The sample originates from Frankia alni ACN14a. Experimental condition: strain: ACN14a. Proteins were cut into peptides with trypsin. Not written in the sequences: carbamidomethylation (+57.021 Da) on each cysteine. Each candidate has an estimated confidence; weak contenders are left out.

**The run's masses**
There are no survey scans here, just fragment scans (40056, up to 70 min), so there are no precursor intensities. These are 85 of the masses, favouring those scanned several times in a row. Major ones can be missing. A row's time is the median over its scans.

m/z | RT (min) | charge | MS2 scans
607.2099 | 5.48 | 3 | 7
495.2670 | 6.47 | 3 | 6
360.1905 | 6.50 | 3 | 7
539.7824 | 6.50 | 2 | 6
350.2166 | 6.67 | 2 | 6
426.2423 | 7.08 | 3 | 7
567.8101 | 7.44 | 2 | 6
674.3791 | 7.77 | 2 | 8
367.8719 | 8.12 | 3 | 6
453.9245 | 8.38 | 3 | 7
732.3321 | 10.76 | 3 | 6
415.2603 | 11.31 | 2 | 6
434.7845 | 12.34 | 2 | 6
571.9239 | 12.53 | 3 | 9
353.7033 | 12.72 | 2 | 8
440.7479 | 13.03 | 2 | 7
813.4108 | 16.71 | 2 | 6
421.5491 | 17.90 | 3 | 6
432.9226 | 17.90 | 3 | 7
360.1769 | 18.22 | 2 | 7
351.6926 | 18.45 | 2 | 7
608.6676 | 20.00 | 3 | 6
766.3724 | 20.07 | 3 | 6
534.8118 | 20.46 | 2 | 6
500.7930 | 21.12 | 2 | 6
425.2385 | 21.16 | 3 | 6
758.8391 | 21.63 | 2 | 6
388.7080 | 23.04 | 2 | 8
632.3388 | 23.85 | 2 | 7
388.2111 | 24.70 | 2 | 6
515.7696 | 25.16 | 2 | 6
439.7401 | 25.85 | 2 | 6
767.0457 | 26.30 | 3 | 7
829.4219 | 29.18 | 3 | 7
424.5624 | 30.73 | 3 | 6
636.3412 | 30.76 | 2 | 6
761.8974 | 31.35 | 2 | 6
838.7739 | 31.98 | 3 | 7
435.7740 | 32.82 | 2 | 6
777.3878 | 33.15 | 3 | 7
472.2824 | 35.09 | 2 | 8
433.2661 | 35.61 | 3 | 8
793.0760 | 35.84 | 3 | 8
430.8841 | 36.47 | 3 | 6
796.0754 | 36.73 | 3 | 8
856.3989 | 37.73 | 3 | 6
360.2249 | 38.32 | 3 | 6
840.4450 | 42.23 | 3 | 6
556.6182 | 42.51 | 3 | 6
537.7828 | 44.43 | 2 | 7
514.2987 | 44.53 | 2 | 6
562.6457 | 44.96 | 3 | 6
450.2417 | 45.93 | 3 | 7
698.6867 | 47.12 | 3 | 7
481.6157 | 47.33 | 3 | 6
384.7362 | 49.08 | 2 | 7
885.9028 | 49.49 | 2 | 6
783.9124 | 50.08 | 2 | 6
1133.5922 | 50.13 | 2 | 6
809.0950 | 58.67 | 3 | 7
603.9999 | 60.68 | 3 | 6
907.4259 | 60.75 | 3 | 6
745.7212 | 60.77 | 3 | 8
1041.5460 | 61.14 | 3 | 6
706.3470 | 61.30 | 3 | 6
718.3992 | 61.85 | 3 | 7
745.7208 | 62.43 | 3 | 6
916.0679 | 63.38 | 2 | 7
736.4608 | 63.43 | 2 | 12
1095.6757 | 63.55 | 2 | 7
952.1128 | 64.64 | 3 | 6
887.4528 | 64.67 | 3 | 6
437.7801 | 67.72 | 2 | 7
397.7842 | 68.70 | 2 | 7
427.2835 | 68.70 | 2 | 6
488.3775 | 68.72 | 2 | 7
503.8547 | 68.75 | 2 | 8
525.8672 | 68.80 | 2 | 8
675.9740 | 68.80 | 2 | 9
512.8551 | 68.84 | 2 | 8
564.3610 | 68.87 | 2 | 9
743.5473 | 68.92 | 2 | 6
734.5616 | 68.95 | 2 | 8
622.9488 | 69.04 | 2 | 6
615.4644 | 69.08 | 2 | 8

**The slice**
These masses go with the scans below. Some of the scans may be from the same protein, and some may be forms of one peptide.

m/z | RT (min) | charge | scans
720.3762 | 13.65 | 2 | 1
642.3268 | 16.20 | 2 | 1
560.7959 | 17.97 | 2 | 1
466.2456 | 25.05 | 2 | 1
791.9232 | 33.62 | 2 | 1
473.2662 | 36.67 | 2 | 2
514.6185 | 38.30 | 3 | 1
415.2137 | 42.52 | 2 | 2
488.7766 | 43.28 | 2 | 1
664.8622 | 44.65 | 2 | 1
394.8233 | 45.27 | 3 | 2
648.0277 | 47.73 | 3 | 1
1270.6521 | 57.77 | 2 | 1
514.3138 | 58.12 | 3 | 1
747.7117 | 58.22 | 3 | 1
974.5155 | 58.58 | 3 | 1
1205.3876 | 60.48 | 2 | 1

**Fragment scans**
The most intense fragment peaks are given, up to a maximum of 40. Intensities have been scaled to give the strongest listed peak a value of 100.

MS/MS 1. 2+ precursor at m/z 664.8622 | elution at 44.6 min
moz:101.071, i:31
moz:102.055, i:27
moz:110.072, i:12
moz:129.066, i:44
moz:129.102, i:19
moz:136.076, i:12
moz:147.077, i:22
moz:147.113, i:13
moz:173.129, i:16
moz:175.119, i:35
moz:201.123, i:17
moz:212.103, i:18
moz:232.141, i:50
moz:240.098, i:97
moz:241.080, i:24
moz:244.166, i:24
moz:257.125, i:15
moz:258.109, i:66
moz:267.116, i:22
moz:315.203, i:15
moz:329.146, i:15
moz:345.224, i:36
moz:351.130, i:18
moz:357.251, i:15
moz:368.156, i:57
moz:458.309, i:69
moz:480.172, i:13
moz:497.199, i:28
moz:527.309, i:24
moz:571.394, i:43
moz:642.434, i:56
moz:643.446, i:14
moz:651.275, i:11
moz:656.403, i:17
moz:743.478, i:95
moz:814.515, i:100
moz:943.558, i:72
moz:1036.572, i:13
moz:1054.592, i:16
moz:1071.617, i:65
Possible peptides: {"EQQEATAILLGR": 0.99}
Peaks accounted for: 101.07 Imm-Q, 102.06 a1, 175.12 y1, 232.14 y2, 240.10 b2-H2O, 241.08 b2-NH3, 257.13 QQ internal, 258.11 b2, 329.15 QEA internal, 345.22 y3, 368.16 b3-H2O, 458.31 y4, 497.20 b4-H2O, 527.31 y10-H2O 2+, 571.39 y5, 642.43 y6, 743.48 y7, 814.52 y8, 943.56 y9, 1054.59 y10-NH3, 1071.62 y10

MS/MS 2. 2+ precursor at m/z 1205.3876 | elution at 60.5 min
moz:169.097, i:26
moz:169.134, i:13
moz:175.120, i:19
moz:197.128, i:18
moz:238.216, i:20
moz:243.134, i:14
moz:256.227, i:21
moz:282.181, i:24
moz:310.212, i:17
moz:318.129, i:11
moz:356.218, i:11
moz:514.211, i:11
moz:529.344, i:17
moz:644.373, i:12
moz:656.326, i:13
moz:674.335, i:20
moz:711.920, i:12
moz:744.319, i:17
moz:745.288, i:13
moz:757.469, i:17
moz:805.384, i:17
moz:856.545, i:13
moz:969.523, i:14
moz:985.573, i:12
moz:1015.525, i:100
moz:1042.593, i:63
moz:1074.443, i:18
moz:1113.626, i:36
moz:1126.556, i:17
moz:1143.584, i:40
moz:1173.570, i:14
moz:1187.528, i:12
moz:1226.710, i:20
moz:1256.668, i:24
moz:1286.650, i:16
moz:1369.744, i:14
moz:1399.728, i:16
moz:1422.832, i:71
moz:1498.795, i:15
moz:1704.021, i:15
Possible peptides: unknown

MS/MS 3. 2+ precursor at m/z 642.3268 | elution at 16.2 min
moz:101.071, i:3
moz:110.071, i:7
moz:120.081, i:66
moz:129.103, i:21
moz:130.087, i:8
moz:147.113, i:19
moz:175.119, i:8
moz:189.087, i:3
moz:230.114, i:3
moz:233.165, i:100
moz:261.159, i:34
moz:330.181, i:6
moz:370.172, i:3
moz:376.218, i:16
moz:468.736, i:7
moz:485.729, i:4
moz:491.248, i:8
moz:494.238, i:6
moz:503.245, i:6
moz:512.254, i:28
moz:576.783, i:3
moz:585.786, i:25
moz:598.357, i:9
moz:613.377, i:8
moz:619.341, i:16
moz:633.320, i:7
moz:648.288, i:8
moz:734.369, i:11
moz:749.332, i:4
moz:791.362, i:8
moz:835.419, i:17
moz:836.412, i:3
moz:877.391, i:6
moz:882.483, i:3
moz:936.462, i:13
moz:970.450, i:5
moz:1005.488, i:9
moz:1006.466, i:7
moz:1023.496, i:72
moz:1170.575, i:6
Possible peptides: {"LFSTTDKDTQK": 0.99}
Peaks accounted for: 101.07 Imm-Q, 120.08 Imm-F, 129.10 y1-H2O, 130.09 y1-NH3, 147.11 y1, 189.09 ST internal, 230.11 TQ internal, 233.17 a2, 261.16 b2, 330.18 b3-H2O, 376.22 y3, 468.74 y8 2+, 491.25 y4, 503.25 y9-H2O 2+, 512.25 y9 2+, 576.78 y10-H2O 2+, 585.79 y10 2+, 619.34 y5, 633.32 precursor-H2O 2+, 734.37 y6, 835.42 y7, 936.46 y8, 1005.49 y9-H2O, 1006.47 y9-NH3, 1023.50 y9, 1170.58 y10

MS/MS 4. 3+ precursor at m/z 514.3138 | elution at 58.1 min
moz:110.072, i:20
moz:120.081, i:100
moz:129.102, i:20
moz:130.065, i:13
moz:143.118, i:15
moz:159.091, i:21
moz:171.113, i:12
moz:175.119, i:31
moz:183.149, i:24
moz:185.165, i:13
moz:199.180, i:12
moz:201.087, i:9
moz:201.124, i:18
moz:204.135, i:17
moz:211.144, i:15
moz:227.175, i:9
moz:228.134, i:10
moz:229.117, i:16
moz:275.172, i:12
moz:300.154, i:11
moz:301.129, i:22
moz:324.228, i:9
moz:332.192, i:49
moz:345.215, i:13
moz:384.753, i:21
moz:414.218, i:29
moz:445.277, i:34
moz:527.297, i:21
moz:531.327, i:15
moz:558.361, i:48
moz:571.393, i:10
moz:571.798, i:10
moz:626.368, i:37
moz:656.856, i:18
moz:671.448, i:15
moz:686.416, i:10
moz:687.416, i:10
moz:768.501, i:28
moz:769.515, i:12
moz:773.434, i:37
Possible peptides: {"YHLLVFPLLLGAGK": 0.99}
Peaks accounted for: 110.07 Imm-H, 120.08 Imm-F, 129.10 y1-H2O, 143.12 LG-CO internal, 171.11 LG internal, 183.15 PL-CO internal, 199.18 LL-CO internal, 204.14 y2, 211.14 PL internal, 227.18 LL internal, 275.17 y3, 301.13 b2, 324.23 PLL internal, 332.19 y4, 384.75 y8 2+, 414.22 b3, 445.28 y5, 527.30 b4, 558.36 y6, 626.37 b5, 671.45 y7, 768.50 y8, 773.43 b6

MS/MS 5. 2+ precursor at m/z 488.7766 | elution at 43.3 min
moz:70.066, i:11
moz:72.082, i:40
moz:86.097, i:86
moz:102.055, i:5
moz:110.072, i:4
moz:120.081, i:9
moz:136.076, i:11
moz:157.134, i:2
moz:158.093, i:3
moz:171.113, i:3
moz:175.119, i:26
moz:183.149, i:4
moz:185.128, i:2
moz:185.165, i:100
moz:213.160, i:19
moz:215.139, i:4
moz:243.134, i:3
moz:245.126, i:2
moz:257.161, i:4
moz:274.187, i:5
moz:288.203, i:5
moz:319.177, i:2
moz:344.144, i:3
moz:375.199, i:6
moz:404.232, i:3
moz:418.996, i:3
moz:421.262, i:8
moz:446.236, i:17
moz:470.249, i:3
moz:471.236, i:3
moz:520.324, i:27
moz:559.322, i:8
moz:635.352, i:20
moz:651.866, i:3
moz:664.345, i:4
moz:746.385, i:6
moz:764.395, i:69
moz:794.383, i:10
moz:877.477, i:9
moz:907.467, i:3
Possible peptides: {"VIEDVFVR": 0.99}
Peaks accounted for: 72.08 Imm-V, 86.10 Imm-L/I, 102.06 Imm-E, 120.08 Imm-F, 158.09 y1-NH3, 175.12 y1, 185.17 a2, 213.16 b2, 215.14 IE-CO internal, 243.13 IE internal, 257.16 y2-NH3, 274.19 y2, 344.14 EDV internal, 404.23 y3-NH3, 520.32 y4, 635.35 y5, 746.39 y6-H2O, 764.40 y6, 877.48 y7
Apparently also in the isolation window: YTRPFELLAAER, charge 3, m/z 489.26; its peaks: 375.20 y3, 446.24 y4, 559.32 y5, 794.38 b6, 907.47 b7

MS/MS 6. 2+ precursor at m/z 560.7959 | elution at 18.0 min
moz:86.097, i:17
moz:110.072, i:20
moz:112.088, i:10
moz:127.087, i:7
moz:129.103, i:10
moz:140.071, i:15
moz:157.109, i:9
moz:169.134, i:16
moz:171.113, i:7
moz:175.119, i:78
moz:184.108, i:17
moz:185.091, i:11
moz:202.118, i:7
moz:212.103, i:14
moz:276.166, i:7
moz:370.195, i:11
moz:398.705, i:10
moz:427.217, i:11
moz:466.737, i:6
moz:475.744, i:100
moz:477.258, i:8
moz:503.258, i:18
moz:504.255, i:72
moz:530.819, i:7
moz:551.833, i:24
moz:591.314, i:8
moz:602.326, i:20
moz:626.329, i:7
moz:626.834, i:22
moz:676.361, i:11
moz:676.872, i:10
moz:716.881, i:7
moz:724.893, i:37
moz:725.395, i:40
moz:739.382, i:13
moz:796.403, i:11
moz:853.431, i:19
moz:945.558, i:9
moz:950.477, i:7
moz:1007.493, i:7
Possible peptides: {"LGPGGHVNVDR": 0.99}
Peaks accounted for: 86.10 Imm-L/I, 110.07 Imm-H, 112.09 Imm-R-NH3, 157.11 y1-H2O, 171.11 b2, 175.12 y1, 212.10 GPG internal, 370.20 y6 2+, 398.71 y7 2+, 427.22 y8 2+, 466.74 y9-H2O 2+, 475.74 y9 2+, 503.26 y4, 504.26 y10 2+, 602.33 y5, 739.38 y6, 796.40 y7, 853.43 y8, 950.48 y9, 1007.49 y10

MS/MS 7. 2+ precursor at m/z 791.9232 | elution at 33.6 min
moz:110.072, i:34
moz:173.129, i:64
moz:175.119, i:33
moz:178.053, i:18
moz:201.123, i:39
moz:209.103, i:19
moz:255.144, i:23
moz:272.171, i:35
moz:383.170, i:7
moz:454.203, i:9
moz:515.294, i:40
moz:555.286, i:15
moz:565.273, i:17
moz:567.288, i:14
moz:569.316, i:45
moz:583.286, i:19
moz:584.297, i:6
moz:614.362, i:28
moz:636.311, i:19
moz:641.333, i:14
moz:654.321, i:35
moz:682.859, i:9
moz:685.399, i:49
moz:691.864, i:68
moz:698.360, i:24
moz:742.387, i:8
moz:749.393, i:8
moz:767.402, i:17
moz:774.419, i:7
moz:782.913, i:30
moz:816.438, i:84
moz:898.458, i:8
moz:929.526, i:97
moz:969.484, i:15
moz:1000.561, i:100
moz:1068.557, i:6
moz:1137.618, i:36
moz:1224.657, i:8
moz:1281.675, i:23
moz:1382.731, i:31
Possible peptides: {"TVTGSHALMAVGSVPR": 0.99}
Peaks accounted for: 110.07 Imm-H, 173.13 a2, 175.12 y1, 201.12 b2, 209.10 HA internal, 255.14 y2-NH3, 272.17 y2, 383.17 TGSH internal, 515.29 y5, 555.29 a6, 565.27 b6-H2O, 569.32 y11 2+, 583.29 b6, 614.36 y6, 636.31 b7-H2O, 641.33 y13 2+, 654.32 b7, 682.86 y14-H2O 2+, 685.40 y7, 691.86 y14 2+, 749.39 b8-H2O, 767.40 b8, 782.91 precursor-H2O 2+, 816.44 y8, 929.53 y9, 969.48 b10, 1000.56 y10, 1068.56 b11, 1137.62 y11, 1224.66 y12, 1281.68 y13, 1382.73 y14

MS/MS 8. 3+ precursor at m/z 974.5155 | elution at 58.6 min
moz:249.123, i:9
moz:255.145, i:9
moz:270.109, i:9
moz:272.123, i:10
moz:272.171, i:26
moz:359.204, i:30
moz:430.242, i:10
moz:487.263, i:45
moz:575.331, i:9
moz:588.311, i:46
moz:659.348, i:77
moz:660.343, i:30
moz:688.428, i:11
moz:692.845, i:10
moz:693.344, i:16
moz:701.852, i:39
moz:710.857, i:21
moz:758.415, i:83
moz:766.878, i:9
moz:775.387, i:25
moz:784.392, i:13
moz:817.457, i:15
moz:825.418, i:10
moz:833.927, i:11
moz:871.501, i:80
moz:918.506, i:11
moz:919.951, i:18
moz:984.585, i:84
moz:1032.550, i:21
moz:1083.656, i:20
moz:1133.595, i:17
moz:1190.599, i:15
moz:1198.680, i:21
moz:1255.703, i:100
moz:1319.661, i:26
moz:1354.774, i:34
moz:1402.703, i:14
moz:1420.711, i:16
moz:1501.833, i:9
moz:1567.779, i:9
Possible peptides: {"LVGPHAIETNTGETFVGDVILVATGASPR": 0.99}
Peaks accounted for: 249.12 TF internal, 255.15 y2-NH3, 272.12 VGD internal, 272.17 y2, 359.20 y3, 430.24 y4, 487.26 y5, 575.33 b6, 588.31 y6, 659.35 y7, 701.85 b14-H2O 2+, 710.86 b14 2+, 758.42 y8, 775.39 b15-H2O 2+, 784.39 b15 2+, 817.46 b8, 825.42 b16-NH3 2+, 833.93 b16 2+, 871.50 y9, 918.51 b9, 919.95 b18 2+, 984.59 y10, 1032.55 b10, 1083.66 y11, 1133.60 b11, 1198.68 y12, 1255.70 y13, 1319.66 b13, 1354.77 y14, 1402.70 b14-H2O, 1420.71 b14, 1501.83 y15, 1567.78 b15

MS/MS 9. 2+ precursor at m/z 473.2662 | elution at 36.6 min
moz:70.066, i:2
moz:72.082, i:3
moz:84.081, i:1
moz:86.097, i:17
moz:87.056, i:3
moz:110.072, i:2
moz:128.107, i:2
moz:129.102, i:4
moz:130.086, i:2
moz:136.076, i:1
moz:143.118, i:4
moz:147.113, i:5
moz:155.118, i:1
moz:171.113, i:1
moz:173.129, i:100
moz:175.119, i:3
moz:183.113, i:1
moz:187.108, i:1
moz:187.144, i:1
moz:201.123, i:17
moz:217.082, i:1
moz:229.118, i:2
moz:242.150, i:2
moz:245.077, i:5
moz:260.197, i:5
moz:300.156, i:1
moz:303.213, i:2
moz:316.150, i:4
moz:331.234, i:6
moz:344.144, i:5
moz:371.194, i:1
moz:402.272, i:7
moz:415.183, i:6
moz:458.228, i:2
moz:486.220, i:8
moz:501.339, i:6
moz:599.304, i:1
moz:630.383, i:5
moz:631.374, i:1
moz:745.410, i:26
Possible peptides: {"SLDEVAALK": 0.99}
Peaks accounted for: 72.08 Imm-V, 84.08 Imm-K-NH3, 86.10 Imm-L/I, 129.10 y1-H2O, 130.09 y1-NH3, 143.12 VA-CO internal, 147.11 y1, 171.11 VA internal, 173.13 a2, 183.11 b2-H2O, 201.12 b2, 217.08 DE-CO internal, 229.12 LD internal, 242.15 VAA internal, 245.08 DE internal, 260.20 y2, 300.16 EVA internal, 316.15 b3, 331.23 y3, 344.14 DEV internal, 371.19 EVAA internal, 402.27 y4, 415.18 DEVA internal, 501.34 y5, 630.38 y6, 745.41 y7

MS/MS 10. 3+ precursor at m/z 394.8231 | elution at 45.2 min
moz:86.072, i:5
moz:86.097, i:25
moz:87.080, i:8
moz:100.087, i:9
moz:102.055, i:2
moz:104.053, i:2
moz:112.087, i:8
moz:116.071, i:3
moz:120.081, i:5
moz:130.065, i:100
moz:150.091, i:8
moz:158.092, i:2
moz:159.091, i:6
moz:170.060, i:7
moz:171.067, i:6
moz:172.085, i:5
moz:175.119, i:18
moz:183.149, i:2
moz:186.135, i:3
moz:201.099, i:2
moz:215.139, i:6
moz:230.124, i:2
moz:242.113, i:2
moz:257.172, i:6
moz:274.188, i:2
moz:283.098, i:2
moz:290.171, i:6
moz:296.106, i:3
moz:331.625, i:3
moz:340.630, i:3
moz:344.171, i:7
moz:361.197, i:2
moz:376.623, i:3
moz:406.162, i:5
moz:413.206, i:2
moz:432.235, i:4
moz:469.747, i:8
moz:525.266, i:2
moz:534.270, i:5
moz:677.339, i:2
Possible peptides: no confident match

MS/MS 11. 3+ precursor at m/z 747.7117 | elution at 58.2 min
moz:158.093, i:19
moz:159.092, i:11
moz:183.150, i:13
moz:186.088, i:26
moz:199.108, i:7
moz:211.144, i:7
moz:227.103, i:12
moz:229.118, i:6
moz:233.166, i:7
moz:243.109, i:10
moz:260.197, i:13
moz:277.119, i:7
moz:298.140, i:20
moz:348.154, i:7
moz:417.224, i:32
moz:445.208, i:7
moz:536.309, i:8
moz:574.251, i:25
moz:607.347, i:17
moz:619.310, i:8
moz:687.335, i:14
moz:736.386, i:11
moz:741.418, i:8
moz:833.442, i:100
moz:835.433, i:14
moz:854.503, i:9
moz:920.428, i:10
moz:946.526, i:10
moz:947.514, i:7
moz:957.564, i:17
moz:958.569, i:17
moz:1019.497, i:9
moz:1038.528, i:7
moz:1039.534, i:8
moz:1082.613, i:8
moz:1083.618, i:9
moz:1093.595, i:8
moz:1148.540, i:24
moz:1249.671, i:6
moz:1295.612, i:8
Possible peptides: {"NAGWTFKDVEFLPEAFEIK": 0.99}
Peaks accounted for: 158.09 a2, 159.09 Imm-W, 183.15 LP-CO internal, 186.09 b2, 199.11 PE-CO internal, 211.14 LP internal, 227.10 PE internal, 229.12 VE internal, 243.11 b3, 260.20 y2, 277.12 EF internal, 298.14 PEA internal, 348.15 EAF internal, 417.22 y7 2+, 445.21 PEAF internal, 536.31 y4, 574.25 PEAFE internal, 607.35 y5, 687.34 PEAFEI internal, 736.39 y6, 833.44 y7, 920.43 b8, 946.53 y8, 1019.50 b9, 1093.60 y9, 1148.54 b10, 1295.61 b11
Apparently also in the isolation window: GEVKDVLLLDVTPLSLGIETK, charge 3, m/z 747.10; its peaks: 741.42 b7, 854.50 b8, 957.56 y9, 1082.61 b10

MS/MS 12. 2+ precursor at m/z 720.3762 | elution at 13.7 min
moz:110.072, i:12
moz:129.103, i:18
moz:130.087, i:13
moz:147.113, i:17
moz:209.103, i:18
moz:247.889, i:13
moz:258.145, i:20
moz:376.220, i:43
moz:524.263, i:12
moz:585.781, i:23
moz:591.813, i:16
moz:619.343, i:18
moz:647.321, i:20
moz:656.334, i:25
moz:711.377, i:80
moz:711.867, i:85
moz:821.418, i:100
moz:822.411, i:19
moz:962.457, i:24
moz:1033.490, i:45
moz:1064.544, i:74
Against scan 3, the neutral mass is about 156.10 Da heavier. The peaks in common include scan 3's y1, y3, y5 and y10 2+.
Possible peptides: {"RLFSTTDKDTQK": 0.90}
Peaks accounted for: 129.10 y1-H2O, 130.09 y1-NH3, 147.11 y1, 258.15 y2-NH3, 376.22 y3, 524.26 b9-NH3 2+, 585.78 y10 2+, 619.34 y5, 647.32 b11 2+, 711.38 precursor-H2O 2+, 711.87 precursor-NH3 2+, 821.42 b7, 1064.54 b9

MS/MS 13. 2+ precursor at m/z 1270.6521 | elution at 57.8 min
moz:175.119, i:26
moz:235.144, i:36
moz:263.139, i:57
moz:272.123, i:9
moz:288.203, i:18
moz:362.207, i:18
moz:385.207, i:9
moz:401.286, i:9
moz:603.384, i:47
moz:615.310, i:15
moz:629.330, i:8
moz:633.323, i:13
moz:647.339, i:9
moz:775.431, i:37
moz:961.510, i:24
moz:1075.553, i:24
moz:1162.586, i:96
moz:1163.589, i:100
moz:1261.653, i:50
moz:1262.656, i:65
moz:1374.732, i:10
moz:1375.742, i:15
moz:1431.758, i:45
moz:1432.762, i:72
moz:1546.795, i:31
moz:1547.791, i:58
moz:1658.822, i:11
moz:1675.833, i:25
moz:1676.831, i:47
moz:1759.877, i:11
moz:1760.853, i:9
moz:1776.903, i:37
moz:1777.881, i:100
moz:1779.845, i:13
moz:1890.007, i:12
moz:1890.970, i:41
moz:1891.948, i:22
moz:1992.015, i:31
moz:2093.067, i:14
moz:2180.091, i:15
Possible peptides: {"YVVSTTLTEDGLVSNWGDTTILR": 0.99}
Peaks accounted for: 175.12 y1, 235.14 a2, 263.14 b2, 288.20 y2, 362.21 b3, 385.21 DGLV internal, 401.29 y3, 603.38 y5, 633.32 b6-H2O, 775.43 y7, 961.51 y8, 1075.55 y9, 1162.59 y10, 1163.59 y10 isotope, 1261.65 y11, 1262.66 y11 isotope, 1374.73 y12, 1375.74 y12 isotope, 1431.76 y13, 1432.76 y13 isotope, 1546.80 y14, 1547.79 y14 isotope, 1675.83 y15, 1676.83 y15 isotope

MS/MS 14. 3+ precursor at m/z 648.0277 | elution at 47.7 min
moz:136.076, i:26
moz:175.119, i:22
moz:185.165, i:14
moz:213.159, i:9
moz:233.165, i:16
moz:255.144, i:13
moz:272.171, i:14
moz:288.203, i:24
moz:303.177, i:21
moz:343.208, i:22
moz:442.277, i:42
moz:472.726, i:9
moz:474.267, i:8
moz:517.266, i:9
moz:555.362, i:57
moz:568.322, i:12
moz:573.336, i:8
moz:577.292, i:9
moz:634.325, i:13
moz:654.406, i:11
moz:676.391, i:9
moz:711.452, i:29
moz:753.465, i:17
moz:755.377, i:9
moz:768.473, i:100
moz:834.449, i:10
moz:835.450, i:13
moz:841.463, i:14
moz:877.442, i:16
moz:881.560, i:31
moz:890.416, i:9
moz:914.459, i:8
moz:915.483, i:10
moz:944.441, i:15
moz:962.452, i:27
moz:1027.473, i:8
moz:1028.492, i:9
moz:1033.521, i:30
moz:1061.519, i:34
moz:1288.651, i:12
Possible peptides: {"LFCRPGSGSVLGGVIVAPR": 0.99}
Peaks accounted for: 175.12 y1, 185.17 VL-CO internal, 213.16 VL internal, 233.17 a2, 255.14 y2-NH3, 272.17 y2, 343.21 y3, 442.28 y4, 472.73 b9-H2O 2+, 555.36 y5, 577.29 b4, 711.45 y7, 768.47 y8, 841.46 y17 2+, 881.56 y9, 944.44 b9-H2O, 962.45 b9, 1033.52 a10, 1061.52 b10, 1288.65 b13

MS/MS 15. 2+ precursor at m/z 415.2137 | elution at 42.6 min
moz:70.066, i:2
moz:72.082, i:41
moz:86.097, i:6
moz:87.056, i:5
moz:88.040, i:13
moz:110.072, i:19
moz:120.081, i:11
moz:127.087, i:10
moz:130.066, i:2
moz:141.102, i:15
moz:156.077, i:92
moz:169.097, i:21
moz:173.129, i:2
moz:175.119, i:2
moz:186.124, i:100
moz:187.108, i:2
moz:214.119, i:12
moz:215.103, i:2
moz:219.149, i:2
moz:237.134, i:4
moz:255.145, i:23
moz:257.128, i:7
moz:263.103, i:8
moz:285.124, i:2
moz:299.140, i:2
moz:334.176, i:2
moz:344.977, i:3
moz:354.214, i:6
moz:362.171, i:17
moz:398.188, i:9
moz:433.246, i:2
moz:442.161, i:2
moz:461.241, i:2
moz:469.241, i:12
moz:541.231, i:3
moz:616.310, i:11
Possible peptides: {"NVFDVVH": 0.99}
Peaks accounted for: 72.08 Imm-V, 87.06 a1, 88.04 Imm-D, 110.07 Imm-H, 120.08 Imm-F, 156.08 y1, 186.12 a2, 187.11 DV-CO internal, 214.12 b2, 215.10 DV internal, 237.13 y2-H2O, 255.15 y2, 263.10 FD internal, 354.21 y3, 362.17 VFD internal, 461.24 VFDV internal, 469.24 y4, 616.31 y5

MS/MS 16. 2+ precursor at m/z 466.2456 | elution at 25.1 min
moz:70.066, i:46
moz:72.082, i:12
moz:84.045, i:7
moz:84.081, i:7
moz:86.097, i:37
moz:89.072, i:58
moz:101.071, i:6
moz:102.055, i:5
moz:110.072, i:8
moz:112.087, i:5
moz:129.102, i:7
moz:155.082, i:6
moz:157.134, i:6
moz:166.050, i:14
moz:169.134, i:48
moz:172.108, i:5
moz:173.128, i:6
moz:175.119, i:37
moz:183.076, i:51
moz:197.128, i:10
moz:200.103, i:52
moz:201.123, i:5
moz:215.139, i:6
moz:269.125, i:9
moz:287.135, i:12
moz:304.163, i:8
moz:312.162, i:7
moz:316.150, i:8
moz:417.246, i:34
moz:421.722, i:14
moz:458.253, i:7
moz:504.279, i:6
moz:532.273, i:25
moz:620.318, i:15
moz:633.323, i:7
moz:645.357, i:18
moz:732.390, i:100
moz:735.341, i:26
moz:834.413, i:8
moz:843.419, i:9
Possible peptides: {"AQSLDIER": 0.99}
Peaks accounted for: 84.05 Imm-E-H2O, 86.10 Imm-L/I, 101.07 Imm-Q, 102.06 Imm-E, 112.09 Imm-R-NH3, 172.11 a2, 173.13 SL-CO internal, 175.12 y1, 183.08 b2-NH3, 200.10 b2, 201.12 SL internal, 269.13 b3-H2O, 287.14 b3, 304.16 y2, 316.15 SLD internal, 417.25 y3, 421.72 y7-H2O 2+, 532.27 y4, 645.36 y5, 732.39 y6, 843.42 y7-NH3

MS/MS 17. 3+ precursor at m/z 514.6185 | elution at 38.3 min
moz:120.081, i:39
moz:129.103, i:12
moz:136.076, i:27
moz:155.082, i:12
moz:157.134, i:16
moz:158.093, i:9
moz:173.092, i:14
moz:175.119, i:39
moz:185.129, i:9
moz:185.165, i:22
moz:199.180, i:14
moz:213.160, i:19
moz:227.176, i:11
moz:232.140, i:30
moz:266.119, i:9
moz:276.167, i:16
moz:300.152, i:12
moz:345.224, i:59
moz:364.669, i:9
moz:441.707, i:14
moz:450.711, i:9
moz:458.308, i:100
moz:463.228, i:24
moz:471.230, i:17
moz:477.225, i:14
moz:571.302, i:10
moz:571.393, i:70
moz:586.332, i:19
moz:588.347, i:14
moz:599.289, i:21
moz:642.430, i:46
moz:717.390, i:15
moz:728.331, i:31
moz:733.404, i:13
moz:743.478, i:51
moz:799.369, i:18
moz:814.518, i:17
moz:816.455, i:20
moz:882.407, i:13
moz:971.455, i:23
Compared with scan 1, this peptide measures about 213.12 Da heavier. The peaks in common include that scan's y1, y2, y3, y4, y5, y6, y7 and y8. Shifted by that mass: that scan's b2 to 471.23 (b4 here).
Possible peptides: {"GREQQEATAILLGR": 0.99}
Peaks accounted for: 155.08 AT-H2O internal, 157.13 AI-CO internal, 158.09 y1-NH3, 173.09 AT internal, 175.12 y1, 185.13 AI internal, 199.18 IL-CO internal, 227.18 IL internal, 232.14 y2, 300.15 b5 2+, 345.22 y3, 364.67 b6 2+, 441.71 b8-H2O 2+, 450.71 b8 2+, 458.31 y4, 471.23 b4, 477.23 b9-H2O 2+, 571.39 y5, 599.29 b5, 642.43 y6, 728.33 b6, 743.48 y7, 799.37 b7, 814.52 y8, 882.41 b8-H2O, 971.46 b9

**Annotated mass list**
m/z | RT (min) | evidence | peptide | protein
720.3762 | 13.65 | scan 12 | RLFSTTDKDTQK | Bacterial bifunctional deaminase-reductase C-terminal domain-containing protein (Q0RI56)
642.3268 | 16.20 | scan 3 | LFSTTDKDTQK | Bacterial bifunctional deaminase-reductase C-terminal domain-containing protein (Q0RI56)
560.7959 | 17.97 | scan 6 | LGPGGHVNVDR | NAD(P)H dehydrogenase (quinone) (Q0RRF1)
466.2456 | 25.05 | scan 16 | AQSLDIER | NAD(P)H dehydrogenase (quinone) (Q0RRF1)
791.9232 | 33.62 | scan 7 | TVTGSHALMAVGSVPR | NAD(P)H dehydrogenase (quinone) (Q0RRF1)
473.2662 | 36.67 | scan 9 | SLDEVAALK | Bacterial bifunctional deaminase-reductase C-terminal domain-containing protein (Q0RI56)
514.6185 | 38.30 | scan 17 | GREQQEATAILLGR | Bacterial bifunctional deaminase-reductase C-terminal domain-containing protein (Q0RI56)
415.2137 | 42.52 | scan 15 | NVFDVVH | Bacterial bifunctional deaminase-reductase C-terminal domain-containing protein (Q0RI56)
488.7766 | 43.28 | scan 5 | VIEDVFVR | NAD(P)H dehydrogenase (quinone) (Q0RRF1)
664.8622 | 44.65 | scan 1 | EQQEATAILLGR | Bacterial bifunctional deaminase-reductase C-terminal domain-containing protein (Q0RI56)
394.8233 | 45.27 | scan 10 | not assigned | -
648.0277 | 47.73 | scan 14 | LFCRPGSGSVLGGVIVAPR | NAD(P)H dehydrogenase (quinone) (Q0RRF1)
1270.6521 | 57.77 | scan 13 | YVVSTTLTEDGLVSNWGDTTILR | Bacterial bifunctional deaminase-reductase C-terminal domain-containing protein (Q0RI56)
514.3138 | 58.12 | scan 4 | YHLLVFPLLLGAGK | Bacterial bifunctional deaminase-reductase C-terminal domain-containing protein (Q0RI56)
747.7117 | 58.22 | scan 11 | NAGWTFKDVEFLPEAFEIK | Bacterial bifunctional deaminase-reductase C-terminal domain-containing protein (Q0RI56)
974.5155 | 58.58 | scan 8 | LVGPHAIETNTGETFVGDVILVATGASPR | NAD(P)H dehydrogenase (quinone) (Q0RRF1)
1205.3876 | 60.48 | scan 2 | not assigned | -

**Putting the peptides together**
- Scans 1, 3, 4, 9, 11, 12, 13, 15 and 17: 9 peptides of Bacterial bifunctional deaminase-reductase C-terminal domain-containing protein (FRAAL4173, Q0RI56). These scans cover residues 27-59, 84-115, 143-168 and 184-190 of its 190 residues.
- Scans 5, 6, 7, 8, 14 and 16: 6 peptides of NAD(P)H dehydrogenase (quinone) (FRAAL1206, Q0RRF1). These scans cover residues 122-129, 145-173, 244-251, 281-296, 309-319 and 420-438 of its 493 residues.